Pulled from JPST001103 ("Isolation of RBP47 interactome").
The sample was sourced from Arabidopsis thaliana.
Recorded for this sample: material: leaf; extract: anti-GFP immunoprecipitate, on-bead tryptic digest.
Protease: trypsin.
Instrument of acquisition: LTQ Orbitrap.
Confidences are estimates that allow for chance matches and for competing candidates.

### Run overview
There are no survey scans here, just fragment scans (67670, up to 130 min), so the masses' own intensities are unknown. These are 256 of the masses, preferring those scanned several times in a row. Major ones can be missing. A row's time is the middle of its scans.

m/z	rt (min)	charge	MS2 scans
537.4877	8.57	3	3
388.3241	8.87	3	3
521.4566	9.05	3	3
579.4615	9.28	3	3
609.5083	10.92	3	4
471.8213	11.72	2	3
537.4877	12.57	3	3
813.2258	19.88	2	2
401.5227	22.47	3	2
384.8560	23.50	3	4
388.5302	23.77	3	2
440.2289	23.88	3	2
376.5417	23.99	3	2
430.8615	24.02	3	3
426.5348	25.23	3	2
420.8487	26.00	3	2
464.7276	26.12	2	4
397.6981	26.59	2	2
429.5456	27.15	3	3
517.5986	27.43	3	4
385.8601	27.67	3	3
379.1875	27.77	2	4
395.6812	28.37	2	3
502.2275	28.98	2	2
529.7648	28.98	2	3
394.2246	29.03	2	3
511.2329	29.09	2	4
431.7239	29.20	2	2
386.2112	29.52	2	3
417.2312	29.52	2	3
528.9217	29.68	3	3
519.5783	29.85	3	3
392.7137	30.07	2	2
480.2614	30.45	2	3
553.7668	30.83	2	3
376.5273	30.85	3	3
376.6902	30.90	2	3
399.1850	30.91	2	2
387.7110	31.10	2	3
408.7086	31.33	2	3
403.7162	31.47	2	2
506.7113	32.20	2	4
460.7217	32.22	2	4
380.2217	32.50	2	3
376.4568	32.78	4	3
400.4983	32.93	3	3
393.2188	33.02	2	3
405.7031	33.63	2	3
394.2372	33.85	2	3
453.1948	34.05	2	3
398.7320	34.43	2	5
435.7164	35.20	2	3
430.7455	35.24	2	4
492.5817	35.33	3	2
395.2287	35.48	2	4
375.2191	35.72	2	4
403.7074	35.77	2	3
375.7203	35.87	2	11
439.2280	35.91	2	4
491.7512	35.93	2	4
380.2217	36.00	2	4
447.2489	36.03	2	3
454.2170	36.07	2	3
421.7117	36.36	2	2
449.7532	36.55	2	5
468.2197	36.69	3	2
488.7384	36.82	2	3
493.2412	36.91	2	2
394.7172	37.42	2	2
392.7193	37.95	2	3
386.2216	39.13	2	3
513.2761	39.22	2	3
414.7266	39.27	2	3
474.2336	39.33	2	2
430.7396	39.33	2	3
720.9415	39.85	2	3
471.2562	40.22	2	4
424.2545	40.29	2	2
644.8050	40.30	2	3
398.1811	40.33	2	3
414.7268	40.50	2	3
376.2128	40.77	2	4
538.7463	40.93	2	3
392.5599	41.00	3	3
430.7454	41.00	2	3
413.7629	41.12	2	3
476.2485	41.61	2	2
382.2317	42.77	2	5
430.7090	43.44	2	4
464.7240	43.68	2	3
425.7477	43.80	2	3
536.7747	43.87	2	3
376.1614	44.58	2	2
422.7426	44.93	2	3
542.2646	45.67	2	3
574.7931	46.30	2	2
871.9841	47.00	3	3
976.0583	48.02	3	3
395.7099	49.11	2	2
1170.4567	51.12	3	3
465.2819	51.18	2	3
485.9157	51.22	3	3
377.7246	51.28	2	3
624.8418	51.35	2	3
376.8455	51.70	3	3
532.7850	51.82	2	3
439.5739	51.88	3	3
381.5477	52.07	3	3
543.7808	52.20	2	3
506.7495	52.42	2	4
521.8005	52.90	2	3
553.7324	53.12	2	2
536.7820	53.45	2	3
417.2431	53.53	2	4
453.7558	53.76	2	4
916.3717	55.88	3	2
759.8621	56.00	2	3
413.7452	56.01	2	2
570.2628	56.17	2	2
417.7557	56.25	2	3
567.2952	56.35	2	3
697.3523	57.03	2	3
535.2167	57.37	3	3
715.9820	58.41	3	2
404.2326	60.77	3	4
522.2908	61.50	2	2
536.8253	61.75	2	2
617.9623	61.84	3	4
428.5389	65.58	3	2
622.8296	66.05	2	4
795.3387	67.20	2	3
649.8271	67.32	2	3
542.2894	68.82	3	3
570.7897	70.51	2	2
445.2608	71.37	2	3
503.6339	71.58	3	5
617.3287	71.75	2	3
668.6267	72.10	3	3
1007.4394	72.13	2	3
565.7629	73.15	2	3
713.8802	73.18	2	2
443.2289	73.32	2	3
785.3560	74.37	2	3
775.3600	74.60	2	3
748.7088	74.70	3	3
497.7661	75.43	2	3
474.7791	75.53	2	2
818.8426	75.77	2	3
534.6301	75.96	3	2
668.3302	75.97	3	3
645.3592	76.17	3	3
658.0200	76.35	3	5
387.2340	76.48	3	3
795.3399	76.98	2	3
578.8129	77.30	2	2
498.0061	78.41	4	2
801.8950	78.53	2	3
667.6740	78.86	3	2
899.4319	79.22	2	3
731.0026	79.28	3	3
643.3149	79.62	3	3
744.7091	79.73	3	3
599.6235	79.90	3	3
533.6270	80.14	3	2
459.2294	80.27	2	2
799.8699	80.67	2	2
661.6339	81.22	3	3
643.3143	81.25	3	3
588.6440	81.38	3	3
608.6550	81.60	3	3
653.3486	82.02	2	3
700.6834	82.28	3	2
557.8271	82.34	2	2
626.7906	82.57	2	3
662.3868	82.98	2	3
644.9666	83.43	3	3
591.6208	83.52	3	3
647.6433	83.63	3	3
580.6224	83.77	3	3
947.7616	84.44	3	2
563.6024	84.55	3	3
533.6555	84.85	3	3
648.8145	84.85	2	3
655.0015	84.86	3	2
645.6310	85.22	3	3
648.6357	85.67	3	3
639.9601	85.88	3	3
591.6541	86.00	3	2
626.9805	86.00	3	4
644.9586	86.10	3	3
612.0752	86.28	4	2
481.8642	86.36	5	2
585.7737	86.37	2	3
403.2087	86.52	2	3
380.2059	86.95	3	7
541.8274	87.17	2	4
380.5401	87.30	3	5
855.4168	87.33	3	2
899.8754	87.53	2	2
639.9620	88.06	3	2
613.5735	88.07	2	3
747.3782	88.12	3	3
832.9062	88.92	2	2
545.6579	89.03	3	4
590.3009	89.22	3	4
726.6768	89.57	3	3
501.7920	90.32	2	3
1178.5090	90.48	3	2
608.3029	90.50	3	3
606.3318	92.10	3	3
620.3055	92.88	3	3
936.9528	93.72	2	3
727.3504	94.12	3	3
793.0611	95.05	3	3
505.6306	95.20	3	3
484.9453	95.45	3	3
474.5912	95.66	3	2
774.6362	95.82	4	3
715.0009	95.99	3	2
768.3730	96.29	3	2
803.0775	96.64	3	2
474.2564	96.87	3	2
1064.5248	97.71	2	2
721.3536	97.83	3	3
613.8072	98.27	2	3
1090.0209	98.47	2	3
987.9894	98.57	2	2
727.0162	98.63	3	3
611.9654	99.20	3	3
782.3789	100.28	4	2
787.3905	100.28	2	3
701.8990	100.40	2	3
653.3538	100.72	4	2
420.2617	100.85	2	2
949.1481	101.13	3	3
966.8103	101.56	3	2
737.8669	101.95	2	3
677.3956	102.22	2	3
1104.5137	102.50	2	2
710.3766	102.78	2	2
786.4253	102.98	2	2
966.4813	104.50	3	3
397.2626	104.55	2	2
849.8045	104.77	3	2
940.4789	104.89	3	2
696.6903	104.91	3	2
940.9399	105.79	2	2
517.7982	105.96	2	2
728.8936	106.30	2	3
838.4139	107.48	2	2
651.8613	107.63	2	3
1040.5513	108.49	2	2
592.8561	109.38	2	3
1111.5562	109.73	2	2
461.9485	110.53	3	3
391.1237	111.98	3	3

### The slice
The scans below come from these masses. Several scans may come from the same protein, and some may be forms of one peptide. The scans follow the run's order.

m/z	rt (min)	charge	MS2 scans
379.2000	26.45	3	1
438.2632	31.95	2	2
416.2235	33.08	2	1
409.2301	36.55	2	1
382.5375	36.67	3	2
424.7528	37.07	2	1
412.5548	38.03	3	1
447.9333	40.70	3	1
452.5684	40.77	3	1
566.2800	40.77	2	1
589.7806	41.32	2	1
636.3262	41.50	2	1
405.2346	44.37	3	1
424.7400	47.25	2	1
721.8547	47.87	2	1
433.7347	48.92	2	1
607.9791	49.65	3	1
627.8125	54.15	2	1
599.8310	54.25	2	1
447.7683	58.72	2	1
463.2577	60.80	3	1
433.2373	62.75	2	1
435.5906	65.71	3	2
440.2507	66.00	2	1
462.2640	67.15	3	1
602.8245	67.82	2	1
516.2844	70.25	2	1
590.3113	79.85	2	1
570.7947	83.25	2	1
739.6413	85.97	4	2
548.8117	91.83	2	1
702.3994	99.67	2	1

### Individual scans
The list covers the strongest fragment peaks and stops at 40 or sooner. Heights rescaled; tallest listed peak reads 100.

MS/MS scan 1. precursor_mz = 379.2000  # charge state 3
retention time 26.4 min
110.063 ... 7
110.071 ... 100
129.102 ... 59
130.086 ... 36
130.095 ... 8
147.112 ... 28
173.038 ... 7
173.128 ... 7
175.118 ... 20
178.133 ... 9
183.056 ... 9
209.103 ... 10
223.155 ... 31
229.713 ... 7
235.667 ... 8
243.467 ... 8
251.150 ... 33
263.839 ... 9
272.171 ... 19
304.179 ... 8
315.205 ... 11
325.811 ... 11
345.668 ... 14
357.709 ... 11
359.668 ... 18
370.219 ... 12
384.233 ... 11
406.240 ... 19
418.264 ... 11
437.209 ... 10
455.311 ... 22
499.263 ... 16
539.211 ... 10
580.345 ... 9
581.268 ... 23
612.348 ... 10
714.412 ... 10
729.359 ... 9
Annotation:
ion	m/z
y1 +K	147.112
y4 +ATV	418.264
y6 +GH	612.348
b2 +HL	251.150
b4 +AD	437.209
b6 +SG	581.268
b7++ +H	359.668
y1-H2O	129.102
y1-NH3	130.086
b3-H2O	304.179
a2	223.155
internal HA	209.103
imm H	110.071
Peptide matches:
1) HLADSGHATVK (prob. 0.99)
Source protein: DNAJ protein JJJ1 homolog (JJJ1, Q9C911)

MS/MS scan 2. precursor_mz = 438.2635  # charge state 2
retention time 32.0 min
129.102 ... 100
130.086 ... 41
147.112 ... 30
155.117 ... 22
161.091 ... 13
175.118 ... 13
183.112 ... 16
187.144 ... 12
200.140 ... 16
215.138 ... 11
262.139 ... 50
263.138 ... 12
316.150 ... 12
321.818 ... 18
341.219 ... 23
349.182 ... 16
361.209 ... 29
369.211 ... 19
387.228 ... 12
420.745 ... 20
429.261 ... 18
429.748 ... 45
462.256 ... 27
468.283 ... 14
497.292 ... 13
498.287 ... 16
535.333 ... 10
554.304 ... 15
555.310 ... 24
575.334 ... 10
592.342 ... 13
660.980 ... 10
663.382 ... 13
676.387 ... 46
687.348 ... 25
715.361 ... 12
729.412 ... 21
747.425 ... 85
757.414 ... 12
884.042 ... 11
Annotation:
ion	m/z
y1 +K	147.112
y2 +D	262.139
y3 +V	361.209
y4 +T	462.256
y5 +L	575.334
y6 +T	676.387
y7 +A	747.425
b2 +KA	200.140
b7	729.412
y1-H2O	129.102
y1-NH3	130.086
b2-NH3	183.112
b5-NH3	498.287
parent-H2O++	429.261
parent-NH3++	429.748
internal TL-CO	187.144
internal TL	215.138
internal TVD	316.150
Peptide matches:
1) KATLTVDK (prob. 0.99)

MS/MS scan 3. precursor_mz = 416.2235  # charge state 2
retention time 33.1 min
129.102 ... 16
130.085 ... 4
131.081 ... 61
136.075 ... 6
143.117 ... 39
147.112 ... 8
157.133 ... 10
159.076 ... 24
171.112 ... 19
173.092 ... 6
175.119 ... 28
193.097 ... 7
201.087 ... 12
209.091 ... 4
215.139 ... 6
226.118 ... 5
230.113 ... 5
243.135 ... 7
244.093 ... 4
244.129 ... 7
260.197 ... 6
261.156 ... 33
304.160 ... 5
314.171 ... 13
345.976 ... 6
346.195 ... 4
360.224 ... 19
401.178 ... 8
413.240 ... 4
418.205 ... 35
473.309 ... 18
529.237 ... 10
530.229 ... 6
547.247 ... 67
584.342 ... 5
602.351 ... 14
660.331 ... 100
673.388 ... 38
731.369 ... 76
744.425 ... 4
Annotation:
ion	m/z
y1 +R	175.119
y2 +E	304.160
y3 +N	418.205
y4 +E	547.247
y5 +L	660.331
b2 +GL	171.112
b4 +LE	413.240
y3-NH3	401.178
y4-H2O	529.237
a2	143.117
internal LE-CO	215.139
internal LE	243.135
internal EN	244.093
Peptide matches:
1) GLLENER as its M+1 isotope (prob. 0.99)
Source protein: hypothetical protein (At4g13330, A0A5S9XS61)

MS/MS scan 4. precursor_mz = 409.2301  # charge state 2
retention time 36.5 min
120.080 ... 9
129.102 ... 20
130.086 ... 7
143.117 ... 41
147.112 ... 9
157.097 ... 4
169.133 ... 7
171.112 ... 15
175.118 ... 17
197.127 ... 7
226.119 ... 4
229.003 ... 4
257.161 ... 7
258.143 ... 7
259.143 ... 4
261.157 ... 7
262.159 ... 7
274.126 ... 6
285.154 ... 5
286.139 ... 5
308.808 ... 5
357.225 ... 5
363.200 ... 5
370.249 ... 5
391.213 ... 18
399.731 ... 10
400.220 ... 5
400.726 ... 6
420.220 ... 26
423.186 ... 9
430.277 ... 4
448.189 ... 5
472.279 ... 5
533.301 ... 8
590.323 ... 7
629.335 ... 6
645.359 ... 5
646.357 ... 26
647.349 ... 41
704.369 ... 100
Annotation:
ion	m/z
y1 +R	175.118
y3 +TS	363.200
y4 +G	420.220
y5 +L	533.301
y6 +G	590.323
y7 +G	647.349
y8 +G	704.369
b2 +LG	171.112
b4 +GG	285.154
y7-H2O	629.335
a2	143.117
a4	257.161
parent-H2O++	400.220
Peptide matches:
1) LGGGLGTSR (prob. 0.99)
Source protein: U1 small nuclear ribonucleoprotein 70 kDa (RNU1, Q42404)

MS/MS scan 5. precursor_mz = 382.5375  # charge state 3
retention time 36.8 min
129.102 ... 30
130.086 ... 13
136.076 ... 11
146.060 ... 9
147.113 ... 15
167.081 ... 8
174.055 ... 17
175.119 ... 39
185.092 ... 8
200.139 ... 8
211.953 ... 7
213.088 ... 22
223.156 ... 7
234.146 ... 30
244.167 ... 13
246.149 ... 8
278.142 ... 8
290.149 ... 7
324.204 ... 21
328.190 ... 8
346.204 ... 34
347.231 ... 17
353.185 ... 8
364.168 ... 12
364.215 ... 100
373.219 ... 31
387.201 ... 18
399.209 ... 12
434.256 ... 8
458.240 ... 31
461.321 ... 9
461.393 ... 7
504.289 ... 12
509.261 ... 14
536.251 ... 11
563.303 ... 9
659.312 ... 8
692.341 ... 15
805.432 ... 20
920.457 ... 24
Annotation:
ion	m/z
y1 +R	175.119
y3 +MK	434.256
y4 +E	563.303
y5 +E	692.341
y6 +L	805.432
y7 +D	920.457
y8++ +P	509.261
Peptide matches:
1) KPDLEEMKR (prob. 0.99)
Source protein: Coiled-coil domain-containing protein 86 (At2g31410, Q9SIC8)

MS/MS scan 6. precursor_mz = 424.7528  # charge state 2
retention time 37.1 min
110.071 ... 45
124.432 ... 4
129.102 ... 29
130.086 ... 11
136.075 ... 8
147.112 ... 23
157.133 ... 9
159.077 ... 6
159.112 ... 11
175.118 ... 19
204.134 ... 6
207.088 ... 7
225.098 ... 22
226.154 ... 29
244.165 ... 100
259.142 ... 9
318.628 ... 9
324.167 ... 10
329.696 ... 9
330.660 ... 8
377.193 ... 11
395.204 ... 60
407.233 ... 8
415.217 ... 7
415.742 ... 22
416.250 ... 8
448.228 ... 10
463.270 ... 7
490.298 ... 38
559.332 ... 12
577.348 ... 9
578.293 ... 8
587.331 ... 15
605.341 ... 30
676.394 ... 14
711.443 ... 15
Annotation:
ion	m/z
y1 +K	147.112
y2 +P	244.165
y7	711.443
b2 +HS	225.098
b3 +V	324.167
b4 +A	395.204
b6 +PI	605.341
y1-H2O	129.102
y1-NH3	130.086
y2-H2O	226.154
b2-H2O	207.088
b4-H2O	377.193
b6-H2O	587.331
a6	577.348
imm H	110.071
Peptide matches:
1) HSVAPIPK (prob. 0.99)
Source protein: Translation initiation factor eIF2B subunit epsilon (At2g34970, O64760)

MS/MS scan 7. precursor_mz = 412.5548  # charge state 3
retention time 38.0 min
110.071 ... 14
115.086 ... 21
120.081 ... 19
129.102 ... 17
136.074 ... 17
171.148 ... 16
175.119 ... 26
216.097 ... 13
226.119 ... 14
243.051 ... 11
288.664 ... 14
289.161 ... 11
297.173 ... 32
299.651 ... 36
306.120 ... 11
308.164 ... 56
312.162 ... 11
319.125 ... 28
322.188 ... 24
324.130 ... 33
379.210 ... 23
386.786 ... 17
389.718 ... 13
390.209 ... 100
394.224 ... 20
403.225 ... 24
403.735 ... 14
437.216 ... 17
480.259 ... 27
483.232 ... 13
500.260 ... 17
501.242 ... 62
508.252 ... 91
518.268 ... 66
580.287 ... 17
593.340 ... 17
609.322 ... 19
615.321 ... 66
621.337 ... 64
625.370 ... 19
Annotation:
ion	m/z
y1 +R	175.119
y3 +SQ	390.209
y4 +Q	518.268
y5 +P	615.321
y5++	308.164
b3 +ALH	322.188
b4 +G	379.210
b5 +E	508.252
b6 +I	621.337
y4-H2O	500.260
y4-NH3	501.242
y5-NH3++	299.651
a5	480.259
a6	593.340
internal QS	216.097
internal PQ	226.119
internal HGE-H2O	306.120
internal HGE	324.130
internal LHGE	437.216
imm H	110.071
Peptide matches:
1) ALHGEIPQSQR (prob. 0.99)
Source protein: DEAD-box ATP-dependent RNA helicase 7 (RH7, Q39189)

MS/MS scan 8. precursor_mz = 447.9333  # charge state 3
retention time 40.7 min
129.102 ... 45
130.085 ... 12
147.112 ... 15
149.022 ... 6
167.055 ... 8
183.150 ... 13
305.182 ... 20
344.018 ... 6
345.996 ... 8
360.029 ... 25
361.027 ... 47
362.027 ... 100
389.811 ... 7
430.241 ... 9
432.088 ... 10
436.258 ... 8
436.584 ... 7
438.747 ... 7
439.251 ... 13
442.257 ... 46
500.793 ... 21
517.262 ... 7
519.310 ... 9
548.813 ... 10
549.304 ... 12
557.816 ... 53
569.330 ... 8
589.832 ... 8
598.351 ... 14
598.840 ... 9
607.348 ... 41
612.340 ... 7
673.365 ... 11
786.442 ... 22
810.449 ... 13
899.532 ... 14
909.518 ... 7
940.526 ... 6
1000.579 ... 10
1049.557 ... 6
Annotation:
ion	m/z
y1 +K	147.112
y3 +GT	305.182
y5 +PD	517.262
y6 +R	673.365
y7 +I	786.442
y8 +L	899.532
y9 +T	1000.579
y9++	500.793
y10++ +N	557.816
y11++ +V	607.348
b9++	519.310
y1-H2O	129.102
y1-NH3	130.085
y10-H2O++	548.813
y10-NH3++	549.304
y11-NH3++	598.840
b11-NH3++	589.832
parent-NH3+++	442.257
Peptide matches:
1) KVNTLIRPDGTK (prob. 0.99)
Source protein: Large ribosomal subunit protein uL23z (RPL23AA, Q8LD46) (or a close relative)

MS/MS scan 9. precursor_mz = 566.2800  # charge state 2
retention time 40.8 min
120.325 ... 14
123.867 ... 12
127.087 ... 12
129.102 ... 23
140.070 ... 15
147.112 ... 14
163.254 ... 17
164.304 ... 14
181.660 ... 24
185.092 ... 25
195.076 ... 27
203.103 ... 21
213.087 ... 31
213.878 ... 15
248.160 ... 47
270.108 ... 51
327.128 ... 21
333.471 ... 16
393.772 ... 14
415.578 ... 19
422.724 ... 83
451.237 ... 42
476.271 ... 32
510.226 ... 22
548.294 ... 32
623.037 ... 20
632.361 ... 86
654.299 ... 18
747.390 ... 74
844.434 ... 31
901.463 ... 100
Annotation:
ion	m/z
y1 +K	147.112
y2 +T	248.160
y4 +EV	476.271
y6 +GV	632.361
y7 +D	747.390
y8 +P	844.434
y8++	422.724
y9 +G	901.463
y9++	451.237
y1-H2O	129.102
b2-H2O	213.087
b3-H2O	270.108
a2	203.103
internal GPDG	327.128
Peptide matches:
1) ETGPDGVEVTK (prob. 0.99)
Source protein: Eukaryotic translation initiation factor 2 subunit alpha (EIF2A, Q9FE78)

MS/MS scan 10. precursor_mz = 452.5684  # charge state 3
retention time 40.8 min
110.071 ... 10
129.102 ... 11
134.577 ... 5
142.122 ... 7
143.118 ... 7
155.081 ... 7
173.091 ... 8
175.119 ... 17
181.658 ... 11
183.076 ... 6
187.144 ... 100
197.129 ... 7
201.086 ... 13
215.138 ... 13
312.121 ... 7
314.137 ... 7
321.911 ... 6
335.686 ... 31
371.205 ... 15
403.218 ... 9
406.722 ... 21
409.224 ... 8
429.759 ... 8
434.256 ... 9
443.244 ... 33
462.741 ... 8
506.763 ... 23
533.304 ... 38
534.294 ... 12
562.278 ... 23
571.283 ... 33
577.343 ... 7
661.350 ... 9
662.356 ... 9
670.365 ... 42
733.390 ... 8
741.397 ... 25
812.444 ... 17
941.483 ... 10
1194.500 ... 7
Annotation:
ion	m/z
y1 +R	175.119
y5	533.304
y6 +H	670.365
y6++	335.686
y7 +A	741.397
y7++	371.205
y8 +A	812.444
y8++	406.722
y9 +E	941.483
y10++ +A	506.763
y11++ +E	571.283
b2 +TI	215.138
y11-H2O++	562.278
b2-H2O	197.129
a2	187.144
internal EA-CO	173.091
internal EA-H2O	183.076
internal EA	201.086
imm H	110.071
Peptide matches:
1) TIEAEAAHGTVTR (prob. 0.99)
Source protein: Cytosolic isocitrate dehydrogenase [NADP] (CICDH, Q9SRZ6) (or a close relative)

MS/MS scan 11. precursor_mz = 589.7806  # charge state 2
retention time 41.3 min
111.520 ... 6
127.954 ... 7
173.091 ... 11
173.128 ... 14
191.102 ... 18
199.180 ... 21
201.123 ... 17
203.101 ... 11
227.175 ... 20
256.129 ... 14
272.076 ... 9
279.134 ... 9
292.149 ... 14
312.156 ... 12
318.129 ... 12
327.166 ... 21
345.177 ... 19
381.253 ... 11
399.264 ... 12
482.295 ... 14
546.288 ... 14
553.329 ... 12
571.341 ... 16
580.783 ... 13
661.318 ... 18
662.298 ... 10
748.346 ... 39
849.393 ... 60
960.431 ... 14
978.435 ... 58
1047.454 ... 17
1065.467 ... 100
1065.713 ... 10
Annotation:
ion	m/z
y4	546.288
y5 +D	661.318
y6 +S	748.346
y7 +T	849.393
y8 +E	978.435
y9 +S	1065.467
b2 +IS	201.123
y8-H2O	960.431
y9-H2O	1047.454
b3-H2O	312.156
a2	173.128
internal SET	318.129
Peptide matches:
1) ISETSDELER (prob. 0.99)
Source protein: COP1-interactive protein 1 (CIP1, F4JZY1)

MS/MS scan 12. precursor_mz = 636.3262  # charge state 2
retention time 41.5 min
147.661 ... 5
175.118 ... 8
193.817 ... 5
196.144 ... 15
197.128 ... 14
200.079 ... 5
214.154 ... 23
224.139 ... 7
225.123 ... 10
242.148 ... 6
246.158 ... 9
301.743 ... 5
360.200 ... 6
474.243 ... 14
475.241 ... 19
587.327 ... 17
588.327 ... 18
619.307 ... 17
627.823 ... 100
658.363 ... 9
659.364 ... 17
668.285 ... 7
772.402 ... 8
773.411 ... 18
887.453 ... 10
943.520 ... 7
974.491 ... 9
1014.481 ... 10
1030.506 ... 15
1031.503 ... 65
Annotation:
ion	m/z
y1 +R	175.118
y2 +A	246.158
y3 +N	360.200
y4 +N	474.243
y5 +L	587.327
y6 +A	658.363
y7 +N	772.402
y10 +GSN	1030.506
b2 +QL	242.148
b2-H2O	224.139
b2-NH3	225.123
a2	214.154
parent-NH3++	627.823
Peptide matches:
1) QLGSNNALNNAR (prob. 0.99)
Source protein: Small ribosomal subunit protein uS5c (rps5, P93014)

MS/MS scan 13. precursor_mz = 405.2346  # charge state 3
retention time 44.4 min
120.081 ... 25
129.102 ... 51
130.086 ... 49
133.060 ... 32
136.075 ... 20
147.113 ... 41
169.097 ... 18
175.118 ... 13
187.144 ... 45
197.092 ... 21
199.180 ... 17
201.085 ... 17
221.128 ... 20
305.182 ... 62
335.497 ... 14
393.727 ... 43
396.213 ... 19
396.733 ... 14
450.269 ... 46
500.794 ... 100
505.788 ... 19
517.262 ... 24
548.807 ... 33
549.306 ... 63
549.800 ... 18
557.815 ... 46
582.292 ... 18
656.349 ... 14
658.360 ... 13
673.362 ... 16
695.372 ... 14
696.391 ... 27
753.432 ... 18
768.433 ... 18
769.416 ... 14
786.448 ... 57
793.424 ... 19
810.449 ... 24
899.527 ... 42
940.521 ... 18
Compared with scan 8, the neutral mass is about 128.10 Da lighter. Shared peaks include that scan's y1, y3, y5, y6, y7, y8, y9++ and y10++.
Annotation:
ion	m/z
y1 +K	147.113
y3 +GT	305.182
y5 +PD	517.262
y6 +R	673.362
y7 +I	786.448
y7++	393.727
y8 +L	899.527
y8++	450.269
y9++ +T	500.794
y10++ +N	557.815
y1-H2O	129.102
y1-NH3	130.086
y7-H2O	768.433
y7-NH3	769.416
y10-H2O++	548.807
y10-NH3++	549.306
b2-NH3	197.092
Peptide matches:
1) VNTLIRPDGTK (prob. 0.99)
Source protein: Large ribosomal subunit protein uL23z (RPL23AA, Q8LD46) (or a close relative)

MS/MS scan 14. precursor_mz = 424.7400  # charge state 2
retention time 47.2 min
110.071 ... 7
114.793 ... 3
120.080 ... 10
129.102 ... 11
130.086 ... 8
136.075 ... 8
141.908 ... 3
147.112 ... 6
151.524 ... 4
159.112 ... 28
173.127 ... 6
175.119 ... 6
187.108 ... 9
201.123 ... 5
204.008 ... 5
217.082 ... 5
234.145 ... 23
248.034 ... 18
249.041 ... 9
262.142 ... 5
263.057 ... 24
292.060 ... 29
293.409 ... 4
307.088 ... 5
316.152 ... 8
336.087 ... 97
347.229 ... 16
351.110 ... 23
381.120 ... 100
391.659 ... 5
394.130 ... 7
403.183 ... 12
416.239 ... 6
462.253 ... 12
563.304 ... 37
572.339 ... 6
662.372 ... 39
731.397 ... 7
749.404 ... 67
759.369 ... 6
Annotation:
ion	m/z
y1 +K	147.112
y2 +S	234.145
y3 +L	347.229
y4 +D	462.253
y5 +T	563.304
y6 +V	662.372
y7 +S	749.404
b2 +VS	187.108
y1-H2O	129.102
y1-NH3	130.086
y7-H2O	731.397
a2	159.112
internal VTD	316.152
internal SVTD	403.183
Peptide matches:
1) VSVTDLSK (prob. 0.99)
Source protein: Periodic tryptophan protein 2 (PWP2, Q8VYZ5)

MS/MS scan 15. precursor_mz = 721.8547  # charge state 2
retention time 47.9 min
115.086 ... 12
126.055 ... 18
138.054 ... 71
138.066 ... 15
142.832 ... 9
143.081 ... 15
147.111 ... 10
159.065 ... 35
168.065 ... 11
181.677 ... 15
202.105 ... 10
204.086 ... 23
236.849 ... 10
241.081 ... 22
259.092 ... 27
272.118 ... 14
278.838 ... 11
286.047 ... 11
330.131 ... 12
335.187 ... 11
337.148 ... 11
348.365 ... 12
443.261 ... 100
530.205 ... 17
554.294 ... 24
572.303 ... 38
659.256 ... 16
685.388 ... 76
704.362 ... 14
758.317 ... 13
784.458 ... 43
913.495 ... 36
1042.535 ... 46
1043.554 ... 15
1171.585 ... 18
Annotation:
ion	m/z
y1 +K	147.111
y4 +PQA	443.261
y5 +E	572.303
y6 +I	685.388
y7 +V	784.458
y8 +E	913.495
y9 +E	1042.535
y10 +E	1171.585
b2 +AA	143.081
b5 +EEE	530.205
b6 +E	659.256
b7 +V	758.317
y5-H2O	554.294
a2	115.086
internal EE-H2O	241.081
internal EE	259.092
internal AEE	330.131
Peptide matches:
1) AAEEEEVIEPQAK (prob. 0.99)
Source protein: Peptidyl-prolyl cis-trans isomerase CYP20-3, chloroplastic (CYP20-3, P34791)

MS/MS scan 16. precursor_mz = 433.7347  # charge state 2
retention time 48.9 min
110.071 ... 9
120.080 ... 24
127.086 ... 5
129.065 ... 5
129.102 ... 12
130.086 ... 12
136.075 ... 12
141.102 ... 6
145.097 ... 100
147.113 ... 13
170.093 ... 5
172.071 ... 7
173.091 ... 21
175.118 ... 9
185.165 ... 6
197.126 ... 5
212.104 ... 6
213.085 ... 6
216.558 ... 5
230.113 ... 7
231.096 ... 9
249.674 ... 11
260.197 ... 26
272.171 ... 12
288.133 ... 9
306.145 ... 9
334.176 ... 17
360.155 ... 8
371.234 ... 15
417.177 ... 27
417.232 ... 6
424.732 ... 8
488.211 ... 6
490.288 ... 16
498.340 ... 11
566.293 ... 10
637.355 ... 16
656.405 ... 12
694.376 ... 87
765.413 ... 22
Annotation:
ion	m/z
y1 +K	147.113
y2 +I	260.197
y4 +TE	490.288
y5 +F	637.355
y6 +G	694.376
y7 +A	765.413
b2 +TA	173.091
b3 +G	230.113
y1-H2O	129.102
y1-NH3	130.086
b3-H2O	212.104
a2	145.097
parent-H2O++	424.732
internal AG	129.065
internal TE-H2O	213.085
internal TE	231.096
internal GFT-H2O	288.133
internal GFT	306.145
imm F	120.080
Peptide matches:
1) TAGFTEIK (prob. 0.99)
Source protein: DEAD-box ATP-dependent RNA helicase 7 (RH7, Q39189)

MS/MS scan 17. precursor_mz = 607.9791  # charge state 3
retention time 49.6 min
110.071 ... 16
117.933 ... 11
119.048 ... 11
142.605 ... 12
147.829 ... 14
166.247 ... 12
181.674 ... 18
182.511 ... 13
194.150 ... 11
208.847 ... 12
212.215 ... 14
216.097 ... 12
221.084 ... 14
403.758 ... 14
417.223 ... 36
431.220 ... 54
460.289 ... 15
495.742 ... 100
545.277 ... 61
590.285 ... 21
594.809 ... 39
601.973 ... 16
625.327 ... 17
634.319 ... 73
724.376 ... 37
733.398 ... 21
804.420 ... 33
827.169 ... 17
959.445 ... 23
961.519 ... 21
Annotation:
ion	m/z
y6	634.319
y7 +V	733.398
b2 +SQ	216.097
b7	724.376
b8++ +H	431.220
b9++ +E	495.742
b10++ +V	545.277
b11++ +V	594.809
parent-H2O+++	601.973
imm H	110.071
Peptide matches:
1) SQSRPPAHEVVPGEGFK (prob. 0.90)
Source protein: Nucleolar GTP-binding protein 1 (At1g50920, Q9C6I8)

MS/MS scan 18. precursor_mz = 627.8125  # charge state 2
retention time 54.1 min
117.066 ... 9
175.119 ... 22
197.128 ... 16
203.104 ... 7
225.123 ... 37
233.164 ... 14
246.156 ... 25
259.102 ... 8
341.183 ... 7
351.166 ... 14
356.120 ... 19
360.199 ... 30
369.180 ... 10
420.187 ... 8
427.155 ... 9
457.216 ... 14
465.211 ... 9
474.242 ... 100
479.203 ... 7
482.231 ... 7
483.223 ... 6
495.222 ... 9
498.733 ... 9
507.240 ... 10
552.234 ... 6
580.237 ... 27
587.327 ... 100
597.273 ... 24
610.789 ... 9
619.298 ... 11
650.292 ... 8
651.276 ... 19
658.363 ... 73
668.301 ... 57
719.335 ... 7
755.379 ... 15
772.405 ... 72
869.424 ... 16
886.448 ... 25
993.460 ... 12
Relative to scan 12, the neutral mass is about 17.03 Da lighter. The peaks in common include scan 12's y1, y2, y3, y4, y5, y6 and y7. Moved by the same mass: that scan's b2 to 225.123.
Annotation:
ion	m/z
y1 +R	175.119
y2 +A	246.156
y3 +N	360.199
y4 +N	474.242
y5 +L	587.327
y6 +A	658.363
y7 +N	772.405
y8 +N	886.448
b2 +[-17.0265]-QL	225.123
b4 +GS	369.180
b5 +N	483.223
b7 +NA	668.301
y4-NH3	457.216
y7-NH3	755.379
y8-NH3	869.424
y10-NH3++	507.240
b4-H2O	351.166
b5-H2O	465.211
b6-NH3	580.237
b7-H2O	650.292
b7-NH3	651.276
a2	197.128
a4	341.183
parent-NH3++	619.298
internal GSN	259.102
Peptide matches:
1) [-17.0265]-QLGSNNALNNAR (prob. 0.99)
Source protein: Small ribosomal subunit protein uS5c (rps5, P93014)

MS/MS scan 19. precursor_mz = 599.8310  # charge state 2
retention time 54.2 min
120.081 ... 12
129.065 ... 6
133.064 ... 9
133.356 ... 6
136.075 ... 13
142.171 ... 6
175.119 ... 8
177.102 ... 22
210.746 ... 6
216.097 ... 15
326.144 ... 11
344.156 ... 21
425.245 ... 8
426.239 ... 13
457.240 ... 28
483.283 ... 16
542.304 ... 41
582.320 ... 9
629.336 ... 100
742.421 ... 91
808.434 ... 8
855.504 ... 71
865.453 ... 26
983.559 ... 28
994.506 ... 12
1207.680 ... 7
Annotation:
ion	m/z
y1 +R	175.119
y5	542.304
y6 +S	629.336
y7 +I	742.421
y8 +L	855.504
y9 +Q	983.559
b2 +NT	216.097
b3 +Q	344.156
b4 +L	457.240
y9-H2O++	483.283
b3-H2O	326.144
Peptide matches:
1) NTQLISPVGNR (prob. 0.99)
Source protein: Periodic tryptophan protein 2 (PWP2, Q8VYZ5)

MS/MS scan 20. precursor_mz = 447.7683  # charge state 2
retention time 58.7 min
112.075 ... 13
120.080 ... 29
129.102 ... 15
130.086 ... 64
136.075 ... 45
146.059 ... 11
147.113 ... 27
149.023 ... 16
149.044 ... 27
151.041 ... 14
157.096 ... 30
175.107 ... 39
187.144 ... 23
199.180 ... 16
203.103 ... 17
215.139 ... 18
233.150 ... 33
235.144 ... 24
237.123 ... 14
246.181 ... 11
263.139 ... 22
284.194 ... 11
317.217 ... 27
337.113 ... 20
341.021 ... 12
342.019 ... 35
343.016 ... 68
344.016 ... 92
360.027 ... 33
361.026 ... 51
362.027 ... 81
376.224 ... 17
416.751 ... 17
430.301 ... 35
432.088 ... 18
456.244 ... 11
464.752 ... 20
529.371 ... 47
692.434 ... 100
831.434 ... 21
Annotation:
ion	m/z
y1 +K	147.113
y2 +V	246.181
y3 +A	317.217
y4 +L	430.301
y5 +V	529.371
y6 +Y	692.434
b2 +TT	203.103
y1-H2O	129.102
y1-NH3	130.086
a2	175.107
internal VLA	284.194
internal YVL	376.224
imm Y	136.075
Peptide matches:
1) TTYVLAVK (prob. 0.99)
Source protein: Sedoheptulose-1,7-bisphosphatase, chloroplastic (At3g55800, P46283)

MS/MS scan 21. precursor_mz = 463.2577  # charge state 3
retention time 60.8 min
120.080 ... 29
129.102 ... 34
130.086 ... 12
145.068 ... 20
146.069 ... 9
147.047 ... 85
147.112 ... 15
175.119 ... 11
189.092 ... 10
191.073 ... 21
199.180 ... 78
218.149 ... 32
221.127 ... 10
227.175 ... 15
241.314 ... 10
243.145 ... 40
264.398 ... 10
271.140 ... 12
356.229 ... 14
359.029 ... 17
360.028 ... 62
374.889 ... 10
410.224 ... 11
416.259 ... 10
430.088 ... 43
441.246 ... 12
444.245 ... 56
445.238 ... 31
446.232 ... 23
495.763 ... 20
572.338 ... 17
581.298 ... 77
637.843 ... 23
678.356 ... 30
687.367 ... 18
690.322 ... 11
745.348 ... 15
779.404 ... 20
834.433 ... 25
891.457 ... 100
Annotation:
ion	m/z
y1 +K	147.112
y2 +A	218.149
y4 +PE	444.245
y5 +K	572.338
y6 +D	687.367
y7 +F	834.433
y8 +G	891.457
y8++	446.232
y9++ +V	495.763
y12++ +GGG	581.298
y13++ +L	637.843
b2 +LL	227.175
y1-H2O	129.102
y1-NH3	130.086
a2	199.180
internal GGGV	271.140
imm F	120.080
Peptide matches:
1) LLGGGVGFDKPEAK (prob. 0.99)
Source protein: RNA-binding (RRM/RBD/RNP motifs) family protein (RBD1, Q84JK1)

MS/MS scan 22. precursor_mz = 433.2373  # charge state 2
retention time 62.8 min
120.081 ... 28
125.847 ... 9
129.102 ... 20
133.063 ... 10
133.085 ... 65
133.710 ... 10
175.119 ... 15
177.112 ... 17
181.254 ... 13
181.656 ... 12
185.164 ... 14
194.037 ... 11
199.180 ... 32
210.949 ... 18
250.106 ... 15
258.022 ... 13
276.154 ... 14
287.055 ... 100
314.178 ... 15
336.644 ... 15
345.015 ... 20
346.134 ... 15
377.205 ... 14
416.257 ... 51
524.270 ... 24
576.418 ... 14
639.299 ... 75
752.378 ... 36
Annotation:
ion	m/z
y2 +EK	276.154
y3 +T	377.205
y4 +F	524.270
y5 +D	639.299
y6 +L	752.378
y1-H2O	129.102
a2	199.180
imm F	120.081
Peptide matches:
1) LLDFTEK (prob. 0.95)
Source protein: Cytosolic isocitrate dehydrogenase [NADP] (CICDH, Q9SRZ6)

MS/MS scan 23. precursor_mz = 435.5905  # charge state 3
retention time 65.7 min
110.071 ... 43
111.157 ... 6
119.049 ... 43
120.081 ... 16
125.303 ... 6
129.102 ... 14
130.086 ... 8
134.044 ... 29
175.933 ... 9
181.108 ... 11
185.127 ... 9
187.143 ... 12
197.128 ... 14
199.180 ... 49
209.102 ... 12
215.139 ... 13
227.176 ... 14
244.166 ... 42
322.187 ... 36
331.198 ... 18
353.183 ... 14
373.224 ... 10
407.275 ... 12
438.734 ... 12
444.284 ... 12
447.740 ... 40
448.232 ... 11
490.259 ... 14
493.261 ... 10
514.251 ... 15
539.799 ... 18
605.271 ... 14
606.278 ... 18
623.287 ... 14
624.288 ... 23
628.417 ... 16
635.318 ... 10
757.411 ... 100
Annotation:
ion	m/z
y2 +PK	244.166
y3 +S	331.198
y4 +I	444.284
y7 +PTD	757.411
y8++ +H	447.740
y10++ +LA	539.799
b2 +LL	227.176
y1-H2O	129.102
y1-NH3	130.086
y8-H2O++	438.734
a2	199.180
internal AH-CO	181.108
internal LA	185.127
internal AH	209.102
internal LAH	322.187
internal PTDIS	514.251
imm H	110.071
Peptide matches:
1) LLLAHPTDISPK (prob. 0.99)
Source protein: Transducin/WD40 repeat-like superfamily protein (TWD40-1, F4J0P2)

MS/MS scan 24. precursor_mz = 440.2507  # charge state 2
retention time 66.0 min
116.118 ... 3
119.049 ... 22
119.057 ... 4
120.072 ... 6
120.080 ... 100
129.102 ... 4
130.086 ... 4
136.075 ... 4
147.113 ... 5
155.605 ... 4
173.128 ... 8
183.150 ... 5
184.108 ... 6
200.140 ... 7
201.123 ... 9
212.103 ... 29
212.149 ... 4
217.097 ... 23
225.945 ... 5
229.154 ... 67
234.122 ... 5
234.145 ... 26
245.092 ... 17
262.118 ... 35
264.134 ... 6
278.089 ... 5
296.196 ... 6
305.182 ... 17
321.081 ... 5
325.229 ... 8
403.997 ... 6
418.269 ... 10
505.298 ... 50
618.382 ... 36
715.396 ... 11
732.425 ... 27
Annotation:
ion	m/z
y1 +K	147.113
y2 +S	234.145
y3 +A	305.182
y4 +L	418.269
y5 +S	505.298
y6 +I	618.382
y7 +N	732.425
b2 +FN	262.118
y1-H2O	129.102
y1-NH3	130.086
y4-NH3++	201.123
y7-NH3	715.396
b2-NH3	245.092
a2	234.122
imm F	120.080
Peptide matches:
1) FNISLASK (prob. 0.99)
Source protein: DEK domain-containing chromatin-associated protein 4 (DEK4, F4K4Y5)

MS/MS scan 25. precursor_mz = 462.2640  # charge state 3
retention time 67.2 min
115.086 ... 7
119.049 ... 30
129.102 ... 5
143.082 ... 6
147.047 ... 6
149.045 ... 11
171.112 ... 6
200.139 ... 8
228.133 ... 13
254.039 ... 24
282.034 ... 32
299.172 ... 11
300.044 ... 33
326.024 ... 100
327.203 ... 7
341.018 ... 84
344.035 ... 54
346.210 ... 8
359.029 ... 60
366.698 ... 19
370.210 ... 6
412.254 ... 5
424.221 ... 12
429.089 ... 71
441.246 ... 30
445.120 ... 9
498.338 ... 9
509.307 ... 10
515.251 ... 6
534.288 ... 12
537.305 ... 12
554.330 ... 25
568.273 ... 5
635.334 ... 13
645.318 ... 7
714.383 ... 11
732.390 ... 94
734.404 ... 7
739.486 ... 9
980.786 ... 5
Annotation:
ion	m/z
y4	346.210
y6 +ST	534.288
y7 +T	635.334
y8 +P	732.390
y8++	366.698
b2 +AA	143.082
b4 +AL	327.203
b5 +N	441.246
b6 +I	554.330
y1-H2O	129.102
y2-H2O	200.139
y8-H2O	714.383
b5-NH3	424.221
b6-NH3	537.305
a2	115.086
internal ALN	299.172
internal AALN	370.210
internal ALNI	412.254
Peptide matches:
1) AAALNIVPTSTGAAK (prob. 0.99)
Source protein: Glyceraldehyde-3-phosphate dehydrogenase GAPA1, chloroplastic (GAPA1, P25856) (or a close relative)

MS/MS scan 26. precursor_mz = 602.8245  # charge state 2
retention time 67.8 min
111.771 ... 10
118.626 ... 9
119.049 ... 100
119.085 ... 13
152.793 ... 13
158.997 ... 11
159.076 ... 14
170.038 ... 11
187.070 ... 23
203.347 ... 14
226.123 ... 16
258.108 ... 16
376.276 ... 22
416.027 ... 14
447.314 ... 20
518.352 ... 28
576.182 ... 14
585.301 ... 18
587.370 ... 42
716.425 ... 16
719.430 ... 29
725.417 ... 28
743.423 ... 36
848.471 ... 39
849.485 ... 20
Annotation:
ion	m/z
y7	719.430
y8 +E	848.471
b2 +DA	187.070
b3 +A	258.108
a2	159.076
Peptide matches:
1) DAAVESVSSVIK (prob. 0.90)
Source protein: polynucleotide adenylyltransferase (Q9FHZ9)

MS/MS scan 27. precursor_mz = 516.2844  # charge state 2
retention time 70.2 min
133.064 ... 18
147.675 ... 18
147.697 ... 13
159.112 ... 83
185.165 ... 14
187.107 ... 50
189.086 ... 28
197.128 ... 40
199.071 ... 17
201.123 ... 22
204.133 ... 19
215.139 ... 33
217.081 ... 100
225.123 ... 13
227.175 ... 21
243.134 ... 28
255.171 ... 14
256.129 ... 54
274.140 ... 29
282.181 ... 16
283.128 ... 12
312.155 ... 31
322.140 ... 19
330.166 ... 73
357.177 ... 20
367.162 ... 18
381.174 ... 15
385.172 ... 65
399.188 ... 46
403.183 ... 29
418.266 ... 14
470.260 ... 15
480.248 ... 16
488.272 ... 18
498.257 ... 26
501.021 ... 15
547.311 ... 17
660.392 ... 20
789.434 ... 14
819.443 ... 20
Annotation:
ion	m/z
y2 +GK	204.133
y4 +TL	418.266
y5 +E	547.311
y6 +L	660.392
y7 +E	789.434
b2 +EL	243.134
y2-NH3	187.107
y4-NH3++	201.123
b2-H2O	225.123
a2	215.139
Peptide matches:
1) ELELETLGK (prob. 0.99)
Source protein: COP1-interactive protein 1 (CIP1, F4JZY1)

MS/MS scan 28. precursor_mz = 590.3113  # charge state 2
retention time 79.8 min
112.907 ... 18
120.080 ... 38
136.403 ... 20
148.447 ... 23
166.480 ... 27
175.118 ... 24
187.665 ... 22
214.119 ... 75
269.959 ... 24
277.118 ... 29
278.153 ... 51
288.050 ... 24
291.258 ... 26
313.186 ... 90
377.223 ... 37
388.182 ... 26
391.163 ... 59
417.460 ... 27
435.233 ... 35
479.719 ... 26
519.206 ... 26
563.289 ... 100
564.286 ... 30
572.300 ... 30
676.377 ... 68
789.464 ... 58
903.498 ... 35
Annotation:
ion	m/z
y1 +R	175.118
y3 +PY	435.233
y5 +GA	563.289
y6 +L	676.377
y7 +L	789.464
y8 +N	903.498
b2 +FE	277.118
b3 +N	391.163
imm F	120.080
Peptide matches:
1) FENLLGAPYR (prob. 0.99)
Source protein: Periodic tryptophan protein 2 (PWP2, Q8VYZ5)

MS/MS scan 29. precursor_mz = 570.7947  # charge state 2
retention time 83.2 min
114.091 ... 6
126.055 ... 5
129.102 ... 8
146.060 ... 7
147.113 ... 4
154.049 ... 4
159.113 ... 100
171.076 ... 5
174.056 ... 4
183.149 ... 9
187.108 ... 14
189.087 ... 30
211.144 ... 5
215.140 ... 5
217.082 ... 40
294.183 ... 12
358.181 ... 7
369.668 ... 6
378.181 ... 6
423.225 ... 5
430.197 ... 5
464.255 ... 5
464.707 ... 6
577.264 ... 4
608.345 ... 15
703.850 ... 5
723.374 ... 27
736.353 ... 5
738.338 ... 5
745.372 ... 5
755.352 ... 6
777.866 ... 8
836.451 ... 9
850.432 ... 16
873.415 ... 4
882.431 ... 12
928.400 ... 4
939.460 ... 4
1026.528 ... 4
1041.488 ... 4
Annotation: -
Peptide matches: no reliable match

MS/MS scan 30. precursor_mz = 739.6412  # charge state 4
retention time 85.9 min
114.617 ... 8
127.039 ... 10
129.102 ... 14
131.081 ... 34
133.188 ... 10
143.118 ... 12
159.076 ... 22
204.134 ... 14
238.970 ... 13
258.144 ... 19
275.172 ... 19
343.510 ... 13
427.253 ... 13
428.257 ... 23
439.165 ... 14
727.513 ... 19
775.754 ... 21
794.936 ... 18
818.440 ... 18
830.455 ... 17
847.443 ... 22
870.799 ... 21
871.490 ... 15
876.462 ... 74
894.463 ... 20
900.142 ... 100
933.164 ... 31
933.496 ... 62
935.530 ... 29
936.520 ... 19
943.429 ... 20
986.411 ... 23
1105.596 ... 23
Annotation:
ion	m/z
y2 +GK	204.134
y3 +A	275.172
y15++	794.936
y16++ +A	830.455
y18++ +PI	935.530
y21++ +PDK	1105.596
y23+++ +EN	818.440
y24+++ +S	847.443
y25+++ +S	876.462
y26+++ +A	900.142
y27+++ +V	933.164
b2 +SA	159.076
b3 +V	258.144
b26+++	894.463
y1-H2O	129.102
a2	131.081
y27+++ iso1	933.496
Peptide matches:
1) SAVASSENPDKPIALAVERPTYDGVIAGK (prob. 0.90)
Source protein: Coiled-coil domain-containing protein 86 (At2g31410, Q9SIC8)

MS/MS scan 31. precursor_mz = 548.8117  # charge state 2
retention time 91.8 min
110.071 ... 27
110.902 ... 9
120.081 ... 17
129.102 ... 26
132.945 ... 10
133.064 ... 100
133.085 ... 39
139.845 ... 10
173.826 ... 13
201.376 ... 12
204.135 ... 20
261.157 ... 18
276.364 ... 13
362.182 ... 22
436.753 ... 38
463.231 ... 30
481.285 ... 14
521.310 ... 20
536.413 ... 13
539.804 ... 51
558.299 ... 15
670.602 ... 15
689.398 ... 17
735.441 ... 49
Annotation:
ion	m/z
y2 +GK	204.135
y3 +G	261.157
y5 +LF	521.310
y7 +TI	735.441
y8++ +H	436.753
b3 +[-17.0265]-QLH	362.182
b4 +T	463.231
b6 +IL	689.398
y1-H2O	129.102
b5-H2O	558.299
parent-H2O++	539.804
imm H	110.071
imm F	120.081
Peptide matches:
1) [-17.0265]-QLHTILFGGK (prob. 0.99)
Source protein: DEK domain-containing chromatin-associated protein 4 (DEK4, F4K4Y5)

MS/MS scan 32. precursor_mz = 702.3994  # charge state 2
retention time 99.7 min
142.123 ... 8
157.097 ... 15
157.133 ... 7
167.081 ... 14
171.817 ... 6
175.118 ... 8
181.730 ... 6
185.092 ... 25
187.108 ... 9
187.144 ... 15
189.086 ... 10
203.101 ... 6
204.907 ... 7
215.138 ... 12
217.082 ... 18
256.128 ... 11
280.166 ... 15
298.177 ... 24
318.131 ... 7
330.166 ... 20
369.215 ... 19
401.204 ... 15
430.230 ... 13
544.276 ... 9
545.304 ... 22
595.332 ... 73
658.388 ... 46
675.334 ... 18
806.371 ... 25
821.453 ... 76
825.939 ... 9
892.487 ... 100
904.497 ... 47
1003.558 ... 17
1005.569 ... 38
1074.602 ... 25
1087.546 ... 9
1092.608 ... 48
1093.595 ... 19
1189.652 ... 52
Annotation:
ion	m/z
y1 +R	175.118
y4 +EQI	545.304
y5 +L	658.388
y6 +Y	821.453
y7 +A	892.487
y8 +L	1005.569
y9 +S	1092.608
y10 +P	1189.652
y10++	595.332
b2 +IT	215.138
y9-H2O	1074.602
a2	187.144
internal PS-CO	157.097
internal PS-H2O	167.081
internal PS	185.092
internal PSL-H2O	280.166
internal PSL	298.177
internal PSLA	369.215
Peptide matches:
1) ITPSLAYLEQIR (prob. 0.99)
Source protein: Nucleolar GTP-binding protein 1 (At1g50920, Q9C6I8)

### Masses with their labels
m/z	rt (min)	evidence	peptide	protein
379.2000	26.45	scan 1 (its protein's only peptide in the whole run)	HLADSGHATVK	JJJ1 (rests on one peptide)
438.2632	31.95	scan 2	KATLTVDK	-
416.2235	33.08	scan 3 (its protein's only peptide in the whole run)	GLLENER as its M+1 isotope	hypothetical protein (A0A5S9XS61) (rests on one peptide)
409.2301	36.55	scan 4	LGGGLGTSR	RNU1
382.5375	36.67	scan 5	KPDLEEMKR	Coiled-coil domain-containing protein 86 (Q9SIC8)
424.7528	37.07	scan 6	HSVAPIPK	Translation initiation factor eIF2B subunit epsilon (O64760)
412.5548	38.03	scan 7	ALHGEIPQSQR	RH7
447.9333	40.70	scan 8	KVNTLIRPDGTK	RPL23AA (or a close relative)
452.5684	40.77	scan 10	TIEAEAAHGTVTR	CICDH (or a close relative)
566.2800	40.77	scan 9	ETGPDGVEVTK	EIF2A
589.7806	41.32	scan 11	ISETSDELER	CIP1
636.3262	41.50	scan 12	QLGSNNALNNAR	rps5
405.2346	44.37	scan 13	VNTLIRPDGTK	RPL23AA (or a close relative)
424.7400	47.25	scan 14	VSVTDLSK	PWP2
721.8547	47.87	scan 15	AAEEEEVIEPQAK	CYP20-3
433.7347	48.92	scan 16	TAGFTEIK	RH7
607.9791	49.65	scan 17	SQSRPPAHEVVPGEGFK	At1g50920
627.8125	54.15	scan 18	[-17.0265]-QLGSNNALNNAR	rps5
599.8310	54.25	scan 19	NTQLISPVGNR	PWP2
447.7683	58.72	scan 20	TTYVLAVK	At3g55800
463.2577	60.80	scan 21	LLGGGVGFDKPEAK	RBD1
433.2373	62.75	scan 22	LLDFTEK	CICDH
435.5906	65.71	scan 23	LLLAHPTDISPK	TWD40-1
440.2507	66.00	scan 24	FNISLASK	DEK4
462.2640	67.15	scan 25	AAALNIVPTSTGAAK	GAPA1 (or a close relative)
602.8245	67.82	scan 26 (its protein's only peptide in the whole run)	DAAVESVSSVIK	polynucleotide adenylyltransferase (Q9FHZ9) (rests on one peptide)
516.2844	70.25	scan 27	ELELETLGK	CIP1
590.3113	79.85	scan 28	FENLLGAPYR	PWP2
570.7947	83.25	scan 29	unknown	-
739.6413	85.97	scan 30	SAVASSENPDKPIALAVERPTYDGVIAGK	Coiled-coil domain-containing protein 86 (Q9SIC8)
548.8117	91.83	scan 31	[-17.0265]-QLHTILFGGK	DEK4
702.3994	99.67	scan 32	ITPSLAYLEQIR	At1g50920

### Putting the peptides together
- Scans 5 and 30: 2 peptides of Coiled-coil domain-containing protein 86 (At2g31410, Q9SIC8). These scans cover residues 52-80 and 103-111 of its 199 residues.
- Scans 7 and 16: 2 peptides of DEAD-box ATP-dependent RNA helicase 7 (RH7, Q39189). These scans cover residues 375-385 and 528-535 of its 671 residues.
- Scans 8 and 13: 2 peptides of Large ribosomal subunit protein uL23z (RPL23AA, Q8LD46). These scans cover residues 121-132 of its 154 residues. Each could also come from a close relative.
- Scans 10 and 22: 2 peptides of Cytosolic isocitrate dehydrogenase [NADP] (CICDH, Q9SRZ6). These scans cover residues 302-314 and 352-358 of its 410 residues. 1 of the peptides could also come from a close relative.
- Scans 11 and 27: 2 peptides of COP1-interactive protein 1 (CIP1, F4JZY1). These scans cover residues 979-988 and 1222-1230 of its 1586 residues.
- Scans 14, 19 and 28: 3 peptides of Periodic tryptophan protein 2 (PWP2, Q8VYZ5). These scans cover residues 5-14 and 23-41 of its 900 residues.
- Scans 17 and 32: 2 peptides of Nucleolar GTP-binding protein 1 (At1g50920, Q9C6I8). These scans cover residues 144-155 and 602-618 of its 671 residues.
- Scans 24 and 31: 2 peptides of DEK domain-containing chromatin-associated protein 4 (DEK4, F4K4Y5). These scans cover residues 385-394 and 720-727 of its 778 residues.